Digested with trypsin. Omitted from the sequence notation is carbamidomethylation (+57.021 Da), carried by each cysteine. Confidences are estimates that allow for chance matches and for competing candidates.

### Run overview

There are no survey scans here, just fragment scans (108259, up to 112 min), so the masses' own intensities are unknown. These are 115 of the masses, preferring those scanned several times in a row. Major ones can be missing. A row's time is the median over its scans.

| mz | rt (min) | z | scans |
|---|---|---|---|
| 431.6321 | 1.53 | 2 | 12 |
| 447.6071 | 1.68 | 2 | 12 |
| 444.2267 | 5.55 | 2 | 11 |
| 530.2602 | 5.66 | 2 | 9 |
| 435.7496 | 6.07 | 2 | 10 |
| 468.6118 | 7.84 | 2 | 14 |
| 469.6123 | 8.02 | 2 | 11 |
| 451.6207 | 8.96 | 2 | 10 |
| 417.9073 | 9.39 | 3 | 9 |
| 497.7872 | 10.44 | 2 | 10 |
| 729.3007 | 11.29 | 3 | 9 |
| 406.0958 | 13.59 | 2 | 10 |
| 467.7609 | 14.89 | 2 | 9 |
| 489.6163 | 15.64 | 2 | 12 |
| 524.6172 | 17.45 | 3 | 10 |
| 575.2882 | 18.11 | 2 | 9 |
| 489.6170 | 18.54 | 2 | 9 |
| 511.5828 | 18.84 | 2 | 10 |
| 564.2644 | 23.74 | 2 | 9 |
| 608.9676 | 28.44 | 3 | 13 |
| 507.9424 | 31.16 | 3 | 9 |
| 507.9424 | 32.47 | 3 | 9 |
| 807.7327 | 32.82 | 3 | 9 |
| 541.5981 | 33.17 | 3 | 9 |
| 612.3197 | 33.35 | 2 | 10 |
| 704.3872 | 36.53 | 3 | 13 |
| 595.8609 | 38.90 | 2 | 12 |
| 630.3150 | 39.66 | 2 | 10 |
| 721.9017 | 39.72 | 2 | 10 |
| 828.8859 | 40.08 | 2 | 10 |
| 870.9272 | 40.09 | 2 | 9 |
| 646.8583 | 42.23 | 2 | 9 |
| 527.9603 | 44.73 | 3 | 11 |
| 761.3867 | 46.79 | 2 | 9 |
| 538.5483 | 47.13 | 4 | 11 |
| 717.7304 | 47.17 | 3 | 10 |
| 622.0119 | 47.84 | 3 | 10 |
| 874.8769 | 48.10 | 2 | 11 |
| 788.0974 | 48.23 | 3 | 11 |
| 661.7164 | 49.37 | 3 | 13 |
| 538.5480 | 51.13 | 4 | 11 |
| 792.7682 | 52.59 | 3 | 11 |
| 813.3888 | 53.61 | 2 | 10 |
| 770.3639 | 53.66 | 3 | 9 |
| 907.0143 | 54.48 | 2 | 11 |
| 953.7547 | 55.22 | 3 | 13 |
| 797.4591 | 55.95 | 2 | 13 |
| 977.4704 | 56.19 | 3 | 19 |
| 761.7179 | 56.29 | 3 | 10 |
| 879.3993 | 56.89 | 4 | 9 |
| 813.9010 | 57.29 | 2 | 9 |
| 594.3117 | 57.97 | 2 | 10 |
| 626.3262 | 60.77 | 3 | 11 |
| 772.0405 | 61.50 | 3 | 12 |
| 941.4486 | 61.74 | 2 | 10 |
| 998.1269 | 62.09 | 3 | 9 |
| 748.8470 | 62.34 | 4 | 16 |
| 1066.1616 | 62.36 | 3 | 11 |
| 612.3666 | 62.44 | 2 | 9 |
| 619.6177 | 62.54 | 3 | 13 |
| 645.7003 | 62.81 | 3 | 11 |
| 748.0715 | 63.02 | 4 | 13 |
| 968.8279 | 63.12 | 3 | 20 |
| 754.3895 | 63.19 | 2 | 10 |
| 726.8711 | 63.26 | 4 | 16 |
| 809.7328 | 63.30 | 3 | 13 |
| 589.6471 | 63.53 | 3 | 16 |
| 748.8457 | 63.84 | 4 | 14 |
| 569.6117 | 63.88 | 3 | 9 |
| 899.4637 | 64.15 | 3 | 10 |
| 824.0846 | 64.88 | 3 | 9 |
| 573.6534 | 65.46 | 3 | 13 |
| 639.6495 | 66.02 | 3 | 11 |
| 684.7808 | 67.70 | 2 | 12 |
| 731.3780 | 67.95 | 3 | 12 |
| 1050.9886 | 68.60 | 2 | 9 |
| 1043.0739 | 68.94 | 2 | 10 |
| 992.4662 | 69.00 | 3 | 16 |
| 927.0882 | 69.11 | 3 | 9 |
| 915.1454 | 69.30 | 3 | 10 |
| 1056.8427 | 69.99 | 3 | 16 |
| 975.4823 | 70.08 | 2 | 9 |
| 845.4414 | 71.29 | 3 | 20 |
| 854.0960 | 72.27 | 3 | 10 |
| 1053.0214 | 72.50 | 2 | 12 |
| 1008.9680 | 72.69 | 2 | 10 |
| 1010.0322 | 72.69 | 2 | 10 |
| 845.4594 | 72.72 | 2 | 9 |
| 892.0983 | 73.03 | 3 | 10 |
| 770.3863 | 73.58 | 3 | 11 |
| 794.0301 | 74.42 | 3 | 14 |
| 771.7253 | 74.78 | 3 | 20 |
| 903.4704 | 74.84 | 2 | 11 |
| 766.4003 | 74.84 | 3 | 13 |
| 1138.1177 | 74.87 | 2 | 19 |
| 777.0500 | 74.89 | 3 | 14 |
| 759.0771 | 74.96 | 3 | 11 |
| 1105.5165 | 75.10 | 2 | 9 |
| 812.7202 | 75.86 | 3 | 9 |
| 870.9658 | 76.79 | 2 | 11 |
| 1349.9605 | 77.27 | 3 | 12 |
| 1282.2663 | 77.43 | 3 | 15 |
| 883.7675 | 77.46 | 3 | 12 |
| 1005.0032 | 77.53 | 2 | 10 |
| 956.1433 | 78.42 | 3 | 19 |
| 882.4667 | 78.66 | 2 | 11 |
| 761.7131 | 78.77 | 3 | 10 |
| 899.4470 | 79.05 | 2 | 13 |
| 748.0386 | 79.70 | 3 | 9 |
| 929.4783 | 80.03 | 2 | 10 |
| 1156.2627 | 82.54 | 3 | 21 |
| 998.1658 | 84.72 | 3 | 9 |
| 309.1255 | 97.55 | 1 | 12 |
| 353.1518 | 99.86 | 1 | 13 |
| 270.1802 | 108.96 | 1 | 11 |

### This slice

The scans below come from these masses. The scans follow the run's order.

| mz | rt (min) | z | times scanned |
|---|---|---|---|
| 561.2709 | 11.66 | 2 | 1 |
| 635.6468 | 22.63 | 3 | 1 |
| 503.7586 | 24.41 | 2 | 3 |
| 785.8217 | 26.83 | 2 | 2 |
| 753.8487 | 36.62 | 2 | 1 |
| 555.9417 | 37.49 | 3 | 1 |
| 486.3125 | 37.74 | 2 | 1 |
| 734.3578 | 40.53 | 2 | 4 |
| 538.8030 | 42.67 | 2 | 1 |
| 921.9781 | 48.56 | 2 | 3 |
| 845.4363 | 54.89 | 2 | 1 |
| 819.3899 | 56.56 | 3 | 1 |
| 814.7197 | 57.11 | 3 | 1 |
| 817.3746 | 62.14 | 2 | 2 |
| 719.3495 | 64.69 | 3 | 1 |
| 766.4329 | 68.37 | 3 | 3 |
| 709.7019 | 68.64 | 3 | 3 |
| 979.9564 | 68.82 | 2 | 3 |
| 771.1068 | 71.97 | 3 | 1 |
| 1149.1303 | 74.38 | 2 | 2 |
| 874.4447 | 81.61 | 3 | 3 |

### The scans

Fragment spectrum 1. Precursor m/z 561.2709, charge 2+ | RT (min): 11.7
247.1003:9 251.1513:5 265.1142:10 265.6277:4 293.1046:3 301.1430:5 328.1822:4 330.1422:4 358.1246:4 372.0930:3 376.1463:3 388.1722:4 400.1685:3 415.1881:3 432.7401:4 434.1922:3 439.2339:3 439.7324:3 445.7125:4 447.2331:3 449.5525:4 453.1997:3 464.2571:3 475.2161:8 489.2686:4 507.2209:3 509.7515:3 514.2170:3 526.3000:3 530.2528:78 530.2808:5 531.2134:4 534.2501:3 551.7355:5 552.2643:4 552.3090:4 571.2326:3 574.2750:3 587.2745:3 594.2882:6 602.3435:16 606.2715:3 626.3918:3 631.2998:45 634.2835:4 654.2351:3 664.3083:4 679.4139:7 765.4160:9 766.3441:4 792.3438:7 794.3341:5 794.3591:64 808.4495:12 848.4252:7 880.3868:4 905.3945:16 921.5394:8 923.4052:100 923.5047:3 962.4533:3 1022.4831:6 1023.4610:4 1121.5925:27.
Shortlist:
* VVEYTPEER, 0.99
Annotation: y4 = 530.25; y4++ = 265.63; y5 +T = 631.30; y6 +Y = 794.36; y7 +E = 923.41; y8 +V = 1022.48; b3 +VVE = 328.18; y3-H2O = 415.19; y7-H2O = 905.39; y7-H2O++ = 453.20; b5-H2O = 574.28; precursor-H2O++ = 552.26; internal-YT = 265.11

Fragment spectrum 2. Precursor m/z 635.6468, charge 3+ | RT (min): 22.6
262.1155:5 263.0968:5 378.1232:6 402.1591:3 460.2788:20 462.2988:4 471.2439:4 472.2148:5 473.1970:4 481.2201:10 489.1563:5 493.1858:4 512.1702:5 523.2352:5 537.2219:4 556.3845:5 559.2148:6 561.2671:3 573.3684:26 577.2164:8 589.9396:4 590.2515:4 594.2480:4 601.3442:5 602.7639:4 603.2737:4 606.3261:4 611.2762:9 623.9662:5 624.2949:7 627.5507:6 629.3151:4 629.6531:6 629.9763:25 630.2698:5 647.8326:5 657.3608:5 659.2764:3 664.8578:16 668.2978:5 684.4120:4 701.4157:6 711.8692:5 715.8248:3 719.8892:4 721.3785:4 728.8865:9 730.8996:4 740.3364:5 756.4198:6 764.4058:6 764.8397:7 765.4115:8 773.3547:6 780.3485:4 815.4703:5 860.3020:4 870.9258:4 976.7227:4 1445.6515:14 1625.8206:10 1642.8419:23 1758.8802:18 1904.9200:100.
Shortlist:
* FDDAQQKQENQLTAIR, 0.99
Annotation: y4 = 460.28; y5 +L = 573.37; y6 +Q = 701.42; y7 +N = 815.47; y11++ = 664.86; y12++ +Q = 728.89; y13++ +A = 764.41; y14 +D = 1642.84; b2 +FD = 263.10; b3 +D = 378.12; b5 +AQ = 577.22; b8++ +QKQ = 481.22; b10++ +EN = 602.76; b12 +QL = 1445.65; y6-NH3 = 684.41; y12-H2O++ = 719.89; y14-NH3 = 1625.82; y15-NH3++ = 870.93; b5-H2O = 559.21; b8-H2O++ = 472.21; b9-NH3++ = 537.22; b10-NH3++ = 594.25; b13-H2O++ = 764.84; precursor-H2O+++ = 629.65; precursor-NH3+++ = 629.98; precursor = 1904.92

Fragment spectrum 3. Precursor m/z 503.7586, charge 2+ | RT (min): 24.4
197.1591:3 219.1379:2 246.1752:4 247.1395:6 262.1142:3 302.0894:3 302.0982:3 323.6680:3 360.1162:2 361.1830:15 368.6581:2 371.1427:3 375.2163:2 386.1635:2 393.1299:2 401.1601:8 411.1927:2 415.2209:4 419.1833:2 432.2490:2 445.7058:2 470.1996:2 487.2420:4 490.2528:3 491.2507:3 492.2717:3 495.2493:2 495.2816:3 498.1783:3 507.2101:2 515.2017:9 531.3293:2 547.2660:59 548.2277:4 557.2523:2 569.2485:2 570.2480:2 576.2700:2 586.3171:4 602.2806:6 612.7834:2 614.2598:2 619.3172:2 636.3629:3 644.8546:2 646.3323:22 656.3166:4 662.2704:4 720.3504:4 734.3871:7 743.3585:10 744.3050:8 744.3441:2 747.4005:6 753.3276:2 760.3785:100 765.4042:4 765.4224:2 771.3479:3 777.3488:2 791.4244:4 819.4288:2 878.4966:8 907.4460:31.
Shortlist:
* VFNVGDEVK, 0.95
Annotation: y2 +VK = 246.18; y3 +E = 375.22; y4 +D = 490.25; y5 +G = 547.27; y6 +V = 646.33; y6++ = 323.67; y7 +N = 760.38; y8 +F = 907.45; b2 +VF = 247.14; b3 +N = 361.18; y7-NH3 = 743.36; y8-NH3++ = 445.71; b7-NH3 = 744.31; precursor-NH3++ = 495.25; internal-FN = 262.11; internal-NVGD = 386.16; internal-VGDE = 401.16

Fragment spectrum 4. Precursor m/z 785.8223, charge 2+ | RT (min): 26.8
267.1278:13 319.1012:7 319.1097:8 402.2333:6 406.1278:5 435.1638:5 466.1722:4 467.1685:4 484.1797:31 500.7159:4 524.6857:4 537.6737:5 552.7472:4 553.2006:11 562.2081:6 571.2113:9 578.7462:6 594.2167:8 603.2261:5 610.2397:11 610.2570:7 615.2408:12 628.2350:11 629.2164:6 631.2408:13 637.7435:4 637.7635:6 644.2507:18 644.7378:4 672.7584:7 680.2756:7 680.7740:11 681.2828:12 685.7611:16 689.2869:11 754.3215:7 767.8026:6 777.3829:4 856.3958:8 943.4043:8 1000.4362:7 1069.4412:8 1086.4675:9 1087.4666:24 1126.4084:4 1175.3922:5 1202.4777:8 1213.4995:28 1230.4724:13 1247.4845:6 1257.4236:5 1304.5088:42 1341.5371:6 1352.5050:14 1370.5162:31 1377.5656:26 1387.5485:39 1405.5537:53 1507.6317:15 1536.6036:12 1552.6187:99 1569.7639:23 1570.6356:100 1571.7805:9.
Shortlist:
* TVLMNHCSGSCGTF, 0.99
Annotation: y2 +TF = 267.13; y4 +CG = 484.18; y5 +S = 571.21; y6 +G = 628.24; y10 = 1126.41; y11 +M = 1257.42; y11++ = 629.22; y12 +L = 1370.52; y12++ = 685.76; b8 = 943.40; b9 +G = 1000.44; b9++ = 500.72; b10 +S = 1087.47; b11 +C = 1247.48; b12 +G = 1304.51; b13 +T = 1405.55; y4-H2O = 466.17; y5-H2O = 553.20; y12-H2O = 1352.51; b10-H2O = 1069.44; b11-NH3 = 1230.47; b11-H2O++ = 615.24; b12-NH3++ = 644.25; b13-H2O = 1387.55; a13 = 1377.57; precursor = 1570.64

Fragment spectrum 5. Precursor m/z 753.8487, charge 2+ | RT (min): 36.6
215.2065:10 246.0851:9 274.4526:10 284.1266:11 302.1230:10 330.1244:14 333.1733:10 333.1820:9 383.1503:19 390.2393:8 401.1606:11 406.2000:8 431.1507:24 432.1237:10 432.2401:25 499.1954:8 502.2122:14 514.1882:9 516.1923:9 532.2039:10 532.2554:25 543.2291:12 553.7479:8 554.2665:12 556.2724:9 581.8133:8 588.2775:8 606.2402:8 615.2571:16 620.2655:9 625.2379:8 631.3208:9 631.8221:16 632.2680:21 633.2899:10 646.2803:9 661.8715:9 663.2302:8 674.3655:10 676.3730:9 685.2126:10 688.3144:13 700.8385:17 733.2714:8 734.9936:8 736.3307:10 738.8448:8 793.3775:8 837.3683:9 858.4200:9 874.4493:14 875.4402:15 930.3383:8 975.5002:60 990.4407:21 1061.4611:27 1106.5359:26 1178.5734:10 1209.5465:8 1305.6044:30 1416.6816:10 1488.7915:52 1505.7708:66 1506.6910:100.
Shortlist:
* EAEAMTEADVAELK, 0.90
Annotation: y6 = 674.37; y8 +EA = 874.45; y9 +T = 975.50; y10 +M = 1106.54; b3 +EAE = 330.12; b4 +A = 401.16; b5 +M = 532.20; b4-H2O = 383.15; b5-H2O = 514.19; b9-H2O = 930.34; precursor = 1506.69

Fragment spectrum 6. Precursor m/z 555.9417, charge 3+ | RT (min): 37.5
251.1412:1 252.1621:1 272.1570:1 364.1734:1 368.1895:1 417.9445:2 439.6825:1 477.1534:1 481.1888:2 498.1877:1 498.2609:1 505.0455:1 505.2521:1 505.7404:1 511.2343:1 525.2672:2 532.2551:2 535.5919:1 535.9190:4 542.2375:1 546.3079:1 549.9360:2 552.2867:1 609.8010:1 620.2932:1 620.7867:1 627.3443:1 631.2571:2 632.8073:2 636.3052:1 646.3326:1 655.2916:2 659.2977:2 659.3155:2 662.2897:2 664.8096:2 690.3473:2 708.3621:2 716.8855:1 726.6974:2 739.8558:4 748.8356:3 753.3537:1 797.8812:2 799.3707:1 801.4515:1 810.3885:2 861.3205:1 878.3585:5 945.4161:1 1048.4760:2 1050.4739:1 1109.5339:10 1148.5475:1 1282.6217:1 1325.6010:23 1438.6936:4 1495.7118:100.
Shortlist:
* AVGITDDRNFEVMAK, 0.90
Annotation: y9 = 1109.53; y11 +TD = 1325.60; y12 +I = 1438.69; y13 +G = 1495.71; y14++ +V = 797.88; b11++ = 609.80; b12++ +V = 659.32; y13-NH3++ = 739.86; precursor-H2O+++ = 549.94; internal-GIT = 272.16

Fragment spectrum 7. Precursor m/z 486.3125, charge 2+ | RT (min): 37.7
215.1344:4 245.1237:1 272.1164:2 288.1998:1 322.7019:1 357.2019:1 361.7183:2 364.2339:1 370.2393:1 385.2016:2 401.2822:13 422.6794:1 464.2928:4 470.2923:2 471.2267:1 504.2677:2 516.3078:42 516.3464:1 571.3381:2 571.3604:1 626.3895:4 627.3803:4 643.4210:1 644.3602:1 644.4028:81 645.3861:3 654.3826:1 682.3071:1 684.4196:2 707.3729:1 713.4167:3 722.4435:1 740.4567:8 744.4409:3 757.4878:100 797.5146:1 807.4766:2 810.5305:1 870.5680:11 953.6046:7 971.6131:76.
Shortlist:
* TLLKDILR, 0.99
Annotation: y2 +LR = 288.20; y3 +I = 401.28; y4 +D = 516.31; y5 +K = 644.40; y5++ = 322.70; y6 +L = 757.49; y7 +L = 870.57; b2 +TL = 215.13; b5 +LKD = 571.34; b6 +I = 684.42; y5-H2O = 626.39; y5-NH3 = 627.38; y6-NH3 = 740.46; y6-H2O++ = 370.24; precursor = 971.61; internal-LLKD = 470.29

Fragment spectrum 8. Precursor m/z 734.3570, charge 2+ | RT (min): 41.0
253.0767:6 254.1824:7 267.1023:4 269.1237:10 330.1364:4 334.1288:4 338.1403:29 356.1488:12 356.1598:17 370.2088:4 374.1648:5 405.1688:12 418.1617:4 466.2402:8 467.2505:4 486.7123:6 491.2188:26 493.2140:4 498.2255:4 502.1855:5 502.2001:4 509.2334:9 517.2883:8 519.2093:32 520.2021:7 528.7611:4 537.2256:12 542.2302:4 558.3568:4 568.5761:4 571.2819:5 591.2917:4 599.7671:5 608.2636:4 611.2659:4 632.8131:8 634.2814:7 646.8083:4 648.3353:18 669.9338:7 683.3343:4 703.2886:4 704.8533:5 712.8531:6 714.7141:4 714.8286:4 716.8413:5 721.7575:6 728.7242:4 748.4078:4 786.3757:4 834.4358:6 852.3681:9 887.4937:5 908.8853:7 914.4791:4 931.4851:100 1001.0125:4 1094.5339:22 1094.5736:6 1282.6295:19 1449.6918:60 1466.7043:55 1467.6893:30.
Shortlist:
* NATSYPSVMEQLK, 0.99
Annotation: y4 = 517.29; y5 +M = 648.34; y7 +SV = 834.44; y8 +P = 931.49; y8++ = 466.24; y9 +Y = 1094.53; y10++ +S = 591.29; y11 +T = 1282.63; b4 = 374.16; b5 +Y = 537.23; b6 +P = 634.28; y11-H2O++ = 632.81; b3-H2O = 269.12; b4-H2O = 356.16; b5-H2O = 519.21; b5-NH3 = 520.20; b7-H2O = 703.29; a5 = 509.23

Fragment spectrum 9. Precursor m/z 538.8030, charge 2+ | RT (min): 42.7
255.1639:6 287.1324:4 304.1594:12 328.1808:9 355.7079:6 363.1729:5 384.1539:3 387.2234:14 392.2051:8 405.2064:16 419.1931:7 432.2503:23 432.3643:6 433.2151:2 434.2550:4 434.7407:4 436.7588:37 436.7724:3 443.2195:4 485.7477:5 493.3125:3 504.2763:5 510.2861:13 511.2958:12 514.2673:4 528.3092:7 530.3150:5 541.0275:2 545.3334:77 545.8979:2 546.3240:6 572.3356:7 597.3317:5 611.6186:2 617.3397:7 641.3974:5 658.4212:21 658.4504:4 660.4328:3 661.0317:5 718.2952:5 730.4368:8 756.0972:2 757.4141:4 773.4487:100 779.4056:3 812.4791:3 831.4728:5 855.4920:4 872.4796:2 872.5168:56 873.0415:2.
Shortlist:
* GFVDLLKER, 0.99
Annotation: y2 +ER = 304.16; y3 +K = 432.25; y4 +L = 545.33; y5 +L = 658.42; y6++ +D = 387.22; y7 +V = 872.52; y7++ = 436.76; y8++ +F = 510.29; b4 = 419.19; b7 +LLK = 773.45; y2-NH3 = 287.13; y4-NH3 = 528.31; y5-NH3 = 641.40; y7-NH3 = 855.49; b5-H2O = 514.27; internal-VDL = 328.18

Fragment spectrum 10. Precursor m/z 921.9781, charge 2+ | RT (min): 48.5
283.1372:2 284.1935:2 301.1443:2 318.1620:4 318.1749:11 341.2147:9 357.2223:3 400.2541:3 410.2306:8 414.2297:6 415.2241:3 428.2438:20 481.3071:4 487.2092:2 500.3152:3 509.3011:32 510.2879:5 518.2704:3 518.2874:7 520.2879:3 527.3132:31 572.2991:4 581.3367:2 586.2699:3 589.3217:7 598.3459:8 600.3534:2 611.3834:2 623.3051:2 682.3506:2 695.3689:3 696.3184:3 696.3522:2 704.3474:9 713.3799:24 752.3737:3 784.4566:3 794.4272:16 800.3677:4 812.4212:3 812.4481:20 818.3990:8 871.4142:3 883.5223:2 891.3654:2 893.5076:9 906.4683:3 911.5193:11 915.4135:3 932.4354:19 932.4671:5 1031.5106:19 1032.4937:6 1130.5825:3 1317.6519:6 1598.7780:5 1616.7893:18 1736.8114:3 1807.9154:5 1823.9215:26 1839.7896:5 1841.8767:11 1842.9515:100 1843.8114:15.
Shortlist:
* LINSVADVVNNDASINGK, 0.99
Annotation: y3 +NGK = 318.17; y5 +SI = 518.29; y6 +A = 589.32; y7 +D = 704.35; y8 +N = 818.40; y9 +N = 932.44; y10 +V = 1031.51; y11 +V = 1130.58; y12++ +D = 623.31; y16 = 1616.79; b3 +LIN = 341.21; b4 +S = 428.24; b5 +V = 527.31; b6 +A = 598.35; b7 +D = 713.38; b8 +V = 812.45; b9 +V = 911.52; y3-NH3 = 301.14; y4-NH3 = 414.23; y6-NH3 = 572.30; y9-NH3 = 915.41; y16-H2O = 1598.78; y16-NH3++ = 800.37; b4-H2O = 410.23; b5-H2O = 509.30; b5-NH3 = 510.29; b6-NH3 = 581.34; b7-H2O = 695.37; b7-NH3 = 696.35; b8-H2O = 794.43; b9-H2O = 893.51; a4 = 400.25; a9 = 883.52; precursor = 1842.95

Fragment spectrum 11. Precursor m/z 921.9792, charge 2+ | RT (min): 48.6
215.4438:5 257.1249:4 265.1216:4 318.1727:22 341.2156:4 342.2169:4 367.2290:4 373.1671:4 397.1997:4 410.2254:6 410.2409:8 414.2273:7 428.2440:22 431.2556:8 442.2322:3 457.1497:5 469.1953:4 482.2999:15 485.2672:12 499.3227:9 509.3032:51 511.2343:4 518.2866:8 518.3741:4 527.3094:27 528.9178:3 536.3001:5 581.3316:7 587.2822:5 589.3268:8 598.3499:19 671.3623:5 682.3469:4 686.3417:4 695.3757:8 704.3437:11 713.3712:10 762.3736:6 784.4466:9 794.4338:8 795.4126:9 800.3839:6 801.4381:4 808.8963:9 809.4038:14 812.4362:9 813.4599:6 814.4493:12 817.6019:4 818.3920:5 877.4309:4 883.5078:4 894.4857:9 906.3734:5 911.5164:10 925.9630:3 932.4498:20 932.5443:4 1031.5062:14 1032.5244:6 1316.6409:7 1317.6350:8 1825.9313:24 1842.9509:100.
The same precursor as scan 10 and at about the same time. Shared peaks include scan 10's b9, y3, y5, y6, y7, y8, y9 and y10.
Shortlist:
* LINSVADVVNNDASINGK, 0.99
Annotation: y3 +NGK = 318.17; y4 +I = 431.26; y5 +S = 518.29; y6 +A = 589.33; y7 +D = 704.34; y8 +N = 818.39; y9 +N = 932.45; y10 +V = 1031.51; y13 +ADV = 1316.64; y16++ +NSV = 808.90; b3 +LIN = 341.22; b4 +S = 428.24; b5 +V = 527.31; b6 +A = 598.35; b7 +D = 713.37; b8 +V = 812.44; b9 +V = 911.52; y4-NH3 = 414.23; y7-H2O = 686.34; y8-H2O = 800.38; b4-H2O = 410.24; b5-H2O = 509.30; b6-NH3 = 581.33; b7-H2O = 695.38; b8-H2O = 794.43; b8-NH3 = 795.41; b9-NH3 = 894.49; a5 = 499.32; a8 = 784.45; internal-SVAD = 373.17; y16++ isotope = 809.40; y13 isotope = 1317.64

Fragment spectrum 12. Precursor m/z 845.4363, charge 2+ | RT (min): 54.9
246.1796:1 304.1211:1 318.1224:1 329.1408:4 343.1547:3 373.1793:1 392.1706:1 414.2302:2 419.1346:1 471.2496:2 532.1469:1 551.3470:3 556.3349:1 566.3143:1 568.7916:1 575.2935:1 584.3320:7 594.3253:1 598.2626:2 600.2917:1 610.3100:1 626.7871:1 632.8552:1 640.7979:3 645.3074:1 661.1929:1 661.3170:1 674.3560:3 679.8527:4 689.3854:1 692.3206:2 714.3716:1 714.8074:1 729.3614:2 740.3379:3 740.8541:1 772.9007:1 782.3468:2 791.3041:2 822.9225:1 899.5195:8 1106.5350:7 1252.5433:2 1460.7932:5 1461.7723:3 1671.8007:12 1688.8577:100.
Shortlist:
* NDLKLPNLEDYEVK, 0.90
Annotation: y2 +VK = 246.18; y6 = 782.35; y9 +PNL = 1106.54; y10++ +L = 610.31; y11++ +K = 674.36; y12 +L = 1460.79; b3 +NDL = 343.15; b4 +K = 471.25; b5 +L = 584.33; b5-H2O = 566.31

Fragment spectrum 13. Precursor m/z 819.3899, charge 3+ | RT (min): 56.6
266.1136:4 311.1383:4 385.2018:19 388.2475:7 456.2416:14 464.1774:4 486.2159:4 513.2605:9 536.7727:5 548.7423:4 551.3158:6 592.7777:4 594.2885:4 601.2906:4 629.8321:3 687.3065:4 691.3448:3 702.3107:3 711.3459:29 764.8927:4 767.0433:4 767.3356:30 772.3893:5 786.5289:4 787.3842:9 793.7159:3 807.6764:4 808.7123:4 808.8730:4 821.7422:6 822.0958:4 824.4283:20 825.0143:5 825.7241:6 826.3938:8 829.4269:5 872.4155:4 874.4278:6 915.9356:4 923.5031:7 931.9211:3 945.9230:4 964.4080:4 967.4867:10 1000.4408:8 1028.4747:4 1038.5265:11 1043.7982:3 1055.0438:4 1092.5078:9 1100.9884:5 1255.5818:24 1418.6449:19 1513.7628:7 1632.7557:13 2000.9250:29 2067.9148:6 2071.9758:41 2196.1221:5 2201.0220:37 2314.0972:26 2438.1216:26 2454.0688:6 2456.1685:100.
Shortlist: unknown

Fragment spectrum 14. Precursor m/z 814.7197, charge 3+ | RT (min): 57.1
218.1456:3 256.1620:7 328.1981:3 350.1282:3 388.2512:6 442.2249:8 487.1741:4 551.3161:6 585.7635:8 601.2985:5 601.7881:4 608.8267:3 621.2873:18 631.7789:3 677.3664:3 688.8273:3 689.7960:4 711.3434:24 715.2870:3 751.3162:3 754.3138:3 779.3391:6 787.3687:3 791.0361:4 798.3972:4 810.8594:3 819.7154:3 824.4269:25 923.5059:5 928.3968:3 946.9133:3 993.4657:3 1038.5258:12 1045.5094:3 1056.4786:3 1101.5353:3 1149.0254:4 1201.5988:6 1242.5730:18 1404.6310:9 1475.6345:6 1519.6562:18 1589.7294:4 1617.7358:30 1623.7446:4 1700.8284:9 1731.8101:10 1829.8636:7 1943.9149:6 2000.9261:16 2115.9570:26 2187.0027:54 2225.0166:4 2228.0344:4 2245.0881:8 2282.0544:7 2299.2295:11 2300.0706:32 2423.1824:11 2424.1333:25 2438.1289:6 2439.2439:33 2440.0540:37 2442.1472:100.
Shortlist:
* AAIADGNEDAKNAYDVLCYGIAK, 0.99
Annotation: y2 +AK = 218.15; y4 +GI = 388.25; y5 +Y = 551.32; y6 +C = 711.34; y7 +L = 824.43; y8 +V = 923.51; y9 +D = 1038.53; y10 +Y = 1201.60; y10++ = 601.30; y15 = 1700.83; y16 +E = 1829.86; y17 +N = 1943.91; y18 +G = 2000.93; y19 +D = 2115.96; y20 +A = 2187.00; y21 +I = 2300.07; y22+++ +A = 791.04; b3 +AAI = 256.16; b5 +AD = 442.22; b10 = 928.40; b11 +K = 1056.48; b12++ +N = 585.76; b13++ +A = 621.29; b14 +Y = 1404.63; b15 +D = 1519.66; b17 +VL = 1731.81; b21 = 2225.02; y21-H2O = 2282.05; b15-H2O++ = 751.32; precursor = 2442.15

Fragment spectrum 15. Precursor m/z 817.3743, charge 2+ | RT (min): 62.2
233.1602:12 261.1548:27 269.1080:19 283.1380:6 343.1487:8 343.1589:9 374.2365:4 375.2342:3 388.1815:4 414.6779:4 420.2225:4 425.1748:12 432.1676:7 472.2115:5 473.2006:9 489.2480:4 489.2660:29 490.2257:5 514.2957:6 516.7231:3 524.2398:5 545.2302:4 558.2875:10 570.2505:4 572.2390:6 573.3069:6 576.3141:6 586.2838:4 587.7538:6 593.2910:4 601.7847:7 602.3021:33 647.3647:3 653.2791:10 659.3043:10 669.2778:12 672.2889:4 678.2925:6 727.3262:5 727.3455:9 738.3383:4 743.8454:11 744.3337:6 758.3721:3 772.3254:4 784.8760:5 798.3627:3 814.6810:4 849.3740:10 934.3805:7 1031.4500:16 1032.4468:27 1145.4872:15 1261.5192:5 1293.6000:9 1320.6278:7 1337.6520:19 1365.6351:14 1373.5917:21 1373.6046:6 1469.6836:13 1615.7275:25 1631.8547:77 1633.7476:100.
Shortlist:
* FLLDNPYTHTYSY, 0.99
Annotation: y2 +SY = 269.11; y3 +Y = 432.17; y7 = 934.38; y8 +P = 1031.45; y9 +N = 1145.49; y11 +LD = 1373.60; y12++ +L = 743.85; b2 +FL = 261.15; b3 +L = 374.24; b4 +D = 489.27; b10++ = 601.78; b11 +Y = 1365.64; y11-H2O++ = 678.29; y12-NH3 = 1469.68; b5-NH3 = 586.28; b10-NH3++ = 593.29; a2 = 233.16; precursor = 1633.75; internal-LDN = 343.16

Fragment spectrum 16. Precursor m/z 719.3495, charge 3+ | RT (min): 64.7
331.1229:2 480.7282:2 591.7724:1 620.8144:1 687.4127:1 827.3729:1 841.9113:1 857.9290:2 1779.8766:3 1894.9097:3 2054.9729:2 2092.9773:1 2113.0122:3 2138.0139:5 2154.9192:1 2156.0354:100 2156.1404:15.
Shortlist:
* TNDIAGDGTTTATVLTQAIVR with a calcium ion in place of two protons (+37.947 Da); the site is not settled, 0.40
* another sequence or form, 0.60
Annotation: y6 = 687.41; y20 = 2054.97; b3 +TND = 331.12

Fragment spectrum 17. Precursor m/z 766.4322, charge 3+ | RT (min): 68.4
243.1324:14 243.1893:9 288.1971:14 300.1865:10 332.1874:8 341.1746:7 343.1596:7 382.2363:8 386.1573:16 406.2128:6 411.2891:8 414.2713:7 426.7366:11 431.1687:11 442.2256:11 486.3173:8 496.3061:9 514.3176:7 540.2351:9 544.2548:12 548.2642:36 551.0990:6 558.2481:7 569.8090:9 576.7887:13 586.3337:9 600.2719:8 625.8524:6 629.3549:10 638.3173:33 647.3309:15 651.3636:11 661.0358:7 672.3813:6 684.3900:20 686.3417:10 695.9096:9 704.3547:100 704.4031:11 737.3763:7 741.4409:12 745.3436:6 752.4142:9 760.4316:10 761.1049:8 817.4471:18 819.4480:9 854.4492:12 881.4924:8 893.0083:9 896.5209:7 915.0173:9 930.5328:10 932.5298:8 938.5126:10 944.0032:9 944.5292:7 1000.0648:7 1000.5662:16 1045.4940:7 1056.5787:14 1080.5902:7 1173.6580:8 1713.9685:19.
Shortlist:
* SVLLTAEELKSPVILGVSEGAGK, 0.90
Annotation: y4 = 332.19; y6 +SE = 548.26; y7 +V = 647.33; y8 +G = 704.35; y9 +L = 817.45; y10 +I = 930.53; y21+++ = 704.40; b3 +SVL = 300.19; b5 +LT = 514.32; b11++ = 586.33; b13++ +PV = 684.39; y8-H2O = 686.34; b5-H2O = 496.31; b9-H2O = 938.51; b12-H2O++ = 625.85; precursor-H2O+++ = 760.43

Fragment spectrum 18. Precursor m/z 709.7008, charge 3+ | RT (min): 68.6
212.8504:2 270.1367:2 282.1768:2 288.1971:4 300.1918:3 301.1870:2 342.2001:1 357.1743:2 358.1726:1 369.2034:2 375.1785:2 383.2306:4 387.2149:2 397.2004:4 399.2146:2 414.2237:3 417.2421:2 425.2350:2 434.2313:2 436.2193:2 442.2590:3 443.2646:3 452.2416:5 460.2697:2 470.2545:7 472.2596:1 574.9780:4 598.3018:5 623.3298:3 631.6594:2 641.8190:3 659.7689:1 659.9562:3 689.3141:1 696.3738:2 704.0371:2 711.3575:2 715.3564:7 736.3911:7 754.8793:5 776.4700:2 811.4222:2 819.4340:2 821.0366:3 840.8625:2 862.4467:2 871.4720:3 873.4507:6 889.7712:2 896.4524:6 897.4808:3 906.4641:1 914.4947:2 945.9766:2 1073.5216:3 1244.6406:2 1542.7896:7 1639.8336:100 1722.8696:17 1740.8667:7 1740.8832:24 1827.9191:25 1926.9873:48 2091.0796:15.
Shortlist:
* SIVSTPLADAVAEHYGVELR, 0.99
Annotation: y3 +ELR = 417.24; y6 +YGV = 736.39; y7 +H = 873.45; y9 +AE = 1073.52; y13++ = 715.36; y14 +L = 1542.79; y15 +P = 1639.83; y16 +T = 1740.88; y17 +S = 1827.92; y18 +V = 1926.99; b3 +SIV = 300.19; b14++ = 696.37; y15-H2O++ = 811.42; y16-H2O = 1722.87; y16-NH3++ = 862.45; b3-H2O = 282.18; b5-H2O = 470.25; precursor-NH3+++ = 704.04; internal-VEL = 342.20; internal-ADAV = 357.17; internal-TPLA = 383.23

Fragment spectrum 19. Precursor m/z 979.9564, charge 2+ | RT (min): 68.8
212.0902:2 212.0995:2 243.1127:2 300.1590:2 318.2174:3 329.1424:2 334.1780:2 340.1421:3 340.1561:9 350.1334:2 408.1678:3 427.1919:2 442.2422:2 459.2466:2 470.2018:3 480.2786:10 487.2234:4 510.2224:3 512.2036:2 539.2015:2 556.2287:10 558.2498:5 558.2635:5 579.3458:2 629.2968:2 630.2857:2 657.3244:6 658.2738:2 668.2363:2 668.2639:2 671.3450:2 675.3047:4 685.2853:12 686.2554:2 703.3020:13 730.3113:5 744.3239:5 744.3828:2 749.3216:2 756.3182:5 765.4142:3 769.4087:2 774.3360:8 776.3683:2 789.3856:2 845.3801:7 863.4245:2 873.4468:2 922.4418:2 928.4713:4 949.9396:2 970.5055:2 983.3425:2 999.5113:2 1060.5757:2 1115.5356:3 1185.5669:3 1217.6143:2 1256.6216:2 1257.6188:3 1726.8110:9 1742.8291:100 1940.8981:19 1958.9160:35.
Shortlist:
* DTPNQFAADAYDAVYAVK, 0.99
Annotation: y4 = 480.28; y5 +V = 579.35; y7 +DA = 765.41; y8 +Y = 928.47; y9 +A = 999.51; y11 +AD = 1185.57; y12 +A = 1256.62; y16 = 1742.83; y17++ +T = 922.44; b5 = 556.23; b6 +F = 703.30; b7 +A = 774.34; b8 +A = 845.38; b5-NH3 = 539.20; b6-H2O = 685.29; b7-H2O = 756.32; a6 = 675.30; internal-AADA = 329.14; internal-DAY = 350.13; internal-PNQFA = 558.26; internal-PNQFAA = 629.30; y12 isotope = 1257.62

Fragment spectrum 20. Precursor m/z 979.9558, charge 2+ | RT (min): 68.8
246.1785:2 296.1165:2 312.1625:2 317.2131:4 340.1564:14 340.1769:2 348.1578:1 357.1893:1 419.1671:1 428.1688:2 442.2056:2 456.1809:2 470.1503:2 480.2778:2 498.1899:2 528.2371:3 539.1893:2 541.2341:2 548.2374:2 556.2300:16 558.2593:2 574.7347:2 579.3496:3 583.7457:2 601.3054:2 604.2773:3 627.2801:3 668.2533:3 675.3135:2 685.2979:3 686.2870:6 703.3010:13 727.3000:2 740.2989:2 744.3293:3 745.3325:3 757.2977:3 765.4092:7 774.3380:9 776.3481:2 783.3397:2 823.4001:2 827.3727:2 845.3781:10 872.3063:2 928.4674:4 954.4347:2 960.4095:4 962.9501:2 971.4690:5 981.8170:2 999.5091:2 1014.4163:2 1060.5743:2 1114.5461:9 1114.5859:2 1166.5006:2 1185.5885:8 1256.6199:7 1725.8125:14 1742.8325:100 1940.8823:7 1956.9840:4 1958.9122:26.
Same precursor as scan 19 and at about the same time. Recurring here: scan 19's y4, y5, y7, y8, y9, y11, y12 and y16.
Shortlist:
* DTPNQFAADAYDAVYAVK, 0.99
Annotation: y2 +VK = 246.18; y3 +A = 317.21; y4 +Y = 480.28; y5 +V = 579.35; y7 +DA = 765.41; y8 +Y = 928.47; y9 +A = 999.51; y10 +D = 1114.55; y11 +A = 1185.59; y12 +A = 1256.62; y15++ +NQF = 823.40; y16 +P = 1742.83; b5 = 556.23; b6 +F = 703.30; b7 +A = 774.34; b8 +A = 845.38; b9 +D = 960.41; y16-NH3 = 1725.81; b6-H2O = 685.30; b6-NH3 = 686.29; b8-H2O = 827.37; b10-NH3 = 1014.42; a5 = 528.24; precursor = 1958.91

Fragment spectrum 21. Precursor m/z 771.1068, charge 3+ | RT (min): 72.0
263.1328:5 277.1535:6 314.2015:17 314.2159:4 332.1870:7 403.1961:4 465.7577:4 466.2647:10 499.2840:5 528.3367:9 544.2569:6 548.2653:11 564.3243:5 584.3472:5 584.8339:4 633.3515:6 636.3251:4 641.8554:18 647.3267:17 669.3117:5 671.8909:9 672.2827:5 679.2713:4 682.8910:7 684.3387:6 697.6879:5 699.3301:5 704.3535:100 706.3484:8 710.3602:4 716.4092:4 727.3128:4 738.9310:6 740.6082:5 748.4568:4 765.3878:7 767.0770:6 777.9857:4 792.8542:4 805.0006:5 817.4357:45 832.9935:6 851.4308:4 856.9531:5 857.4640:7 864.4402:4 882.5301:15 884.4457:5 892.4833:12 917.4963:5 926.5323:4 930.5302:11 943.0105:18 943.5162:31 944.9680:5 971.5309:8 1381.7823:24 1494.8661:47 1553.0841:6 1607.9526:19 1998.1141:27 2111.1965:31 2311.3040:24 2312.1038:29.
Shortlist: unknown

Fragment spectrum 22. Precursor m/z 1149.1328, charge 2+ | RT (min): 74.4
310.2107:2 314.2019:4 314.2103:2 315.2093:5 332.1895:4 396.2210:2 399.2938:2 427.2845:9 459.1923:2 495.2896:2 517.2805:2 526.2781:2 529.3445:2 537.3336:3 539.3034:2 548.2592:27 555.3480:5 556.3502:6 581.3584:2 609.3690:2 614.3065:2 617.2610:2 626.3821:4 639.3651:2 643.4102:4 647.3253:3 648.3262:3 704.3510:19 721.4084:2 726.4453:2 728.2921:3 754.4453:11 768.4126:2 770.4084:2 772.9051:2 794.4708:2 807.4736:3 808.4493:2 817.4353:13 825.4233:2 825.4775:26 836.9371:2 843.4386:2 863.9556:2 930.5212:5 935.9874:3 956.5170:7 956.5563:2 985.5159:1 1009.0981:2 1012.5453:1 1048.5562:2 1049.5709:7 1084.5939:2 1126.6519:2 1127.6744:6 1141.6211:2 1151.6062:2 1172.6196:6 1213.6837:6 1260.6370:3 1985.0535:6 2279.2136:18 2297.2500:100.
The same neutral mass as scan 17, at another charge, but 6 min later. Recurring here: scan 17's y4, y6, y7, y8, y9 and y10.
Shortlist:
* SVLLTAEELKSPVILGVSEGAGK, 0.90
Annotation: y4 = 332.19; y6 +SE = 548.26; y7 +V = 647.33; y8 +G = 704.35; y9 +L = 817.44; y10 +I = 930.52; y12 +PV = 1126.65; y13 +S = 1213.68; b8 = 843.44; b9 +L = 956.52; b10 +K = 1084.59; y11-NH3 = 1012.55; b8-H2O = 825.42; internal-PVI = 310.21; internal-VLLT = 427.28

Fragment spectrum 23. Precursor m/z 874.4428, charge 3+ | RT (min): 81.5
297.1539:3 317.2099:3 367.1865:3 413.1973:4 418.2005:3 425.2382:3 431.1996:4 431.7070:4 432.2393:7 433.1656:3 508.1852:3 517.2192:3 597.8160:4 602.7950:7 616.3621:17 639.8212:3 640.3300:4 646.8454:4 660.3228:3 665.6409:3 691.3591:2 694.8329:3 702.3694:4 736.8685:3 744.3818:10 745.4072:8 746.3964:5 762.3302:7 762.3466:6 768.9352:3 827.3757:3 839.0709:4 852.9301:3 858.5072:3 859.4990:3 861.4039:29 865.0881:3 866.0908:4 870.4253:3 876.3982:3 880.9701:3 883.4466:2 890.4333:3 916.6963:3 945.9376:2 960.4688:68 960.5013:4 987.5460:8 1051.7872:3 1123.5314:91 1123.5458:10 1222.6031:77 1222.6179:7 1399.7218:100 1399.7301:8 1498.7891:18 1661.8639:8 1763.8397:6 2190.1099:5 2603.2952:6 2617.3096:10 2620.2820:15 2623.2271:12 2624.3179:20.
Shortlist:
* HTPVPDDVVYVPSVEELEALDVAK, 0.90
Annotation: y4 = 432.24; y6 +AL = 616.36; y7 +E = 745.41; y8 +L = 858.51; y9 +E = 987.55; y13 = 1399.73; y14 +V = 1498.79; y15 +Y = 1661.86; y16++ +V = 880.97; b7 = 762.35; b8 +V = 861.40; b9 +V = 960.47; b10 +Y = 1123.55; b11 +V = 1222.60; b12++ +P = 660.32; b16 = 1763.84; b20 = 2190.11; y13-H2O++ = 691.36; b11-H2O++ = 602.80; b13-H2O++ = 694.83; b14-H2O++ = 744.38

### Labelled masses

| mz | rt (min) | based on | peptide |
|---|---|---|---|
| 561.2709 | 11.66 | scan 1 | VVEYTPEER |
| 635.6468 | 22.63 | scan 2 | FDDAQQKQENQLTAIR |
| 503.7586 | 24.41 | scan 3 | VFNVGDEVK |
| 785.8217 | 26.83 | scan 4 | TVLMNHCSGSCGTF |
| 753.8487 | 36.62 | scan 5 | EAEAMTEADVAELK |
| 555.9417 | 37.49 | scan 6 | AVGITDDRNFEVMAK |
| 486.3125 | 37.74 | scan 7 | TLLKDILR |
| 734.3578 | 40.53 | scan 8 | NATSYPSVMEQLK |
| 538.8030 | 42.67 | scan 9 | GFVDLLKER |
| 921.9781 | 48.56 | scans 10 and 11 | LINSVADVVNNDASINGK |
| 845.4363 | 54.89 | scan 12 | NDLKLPNLEDYEVK |
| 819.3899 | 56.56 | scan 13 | not assigned |
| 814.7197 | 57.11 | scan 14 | AAIADGNEDAKNAYDVLCYGIAK |
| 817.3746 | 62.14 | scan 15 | FLLDNPYTHTYSY |
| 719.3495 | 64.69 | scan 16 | TNDIAGDGTTTATVLTQAIVR and a calcium ion in place of two protons (+37.947 Da), position not fixed by the fragments (only a guess) |
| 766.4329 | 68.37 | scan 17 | SVLLTAEELKSPVILGVSEGAGK |
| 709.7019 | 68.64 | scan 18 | SIVSTPLADAVAEHYGVELR |
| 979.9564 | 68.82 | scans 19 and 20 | DTPNQFAADAYDAVYAVK |
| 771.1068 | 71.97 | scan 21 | not assigned |
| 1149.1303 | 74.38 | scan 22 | SVLLTAEELKSPVILGVSEGAGK |
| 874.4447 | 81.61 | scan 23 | HTPVPDDVVYVPSVEELEALDVAK |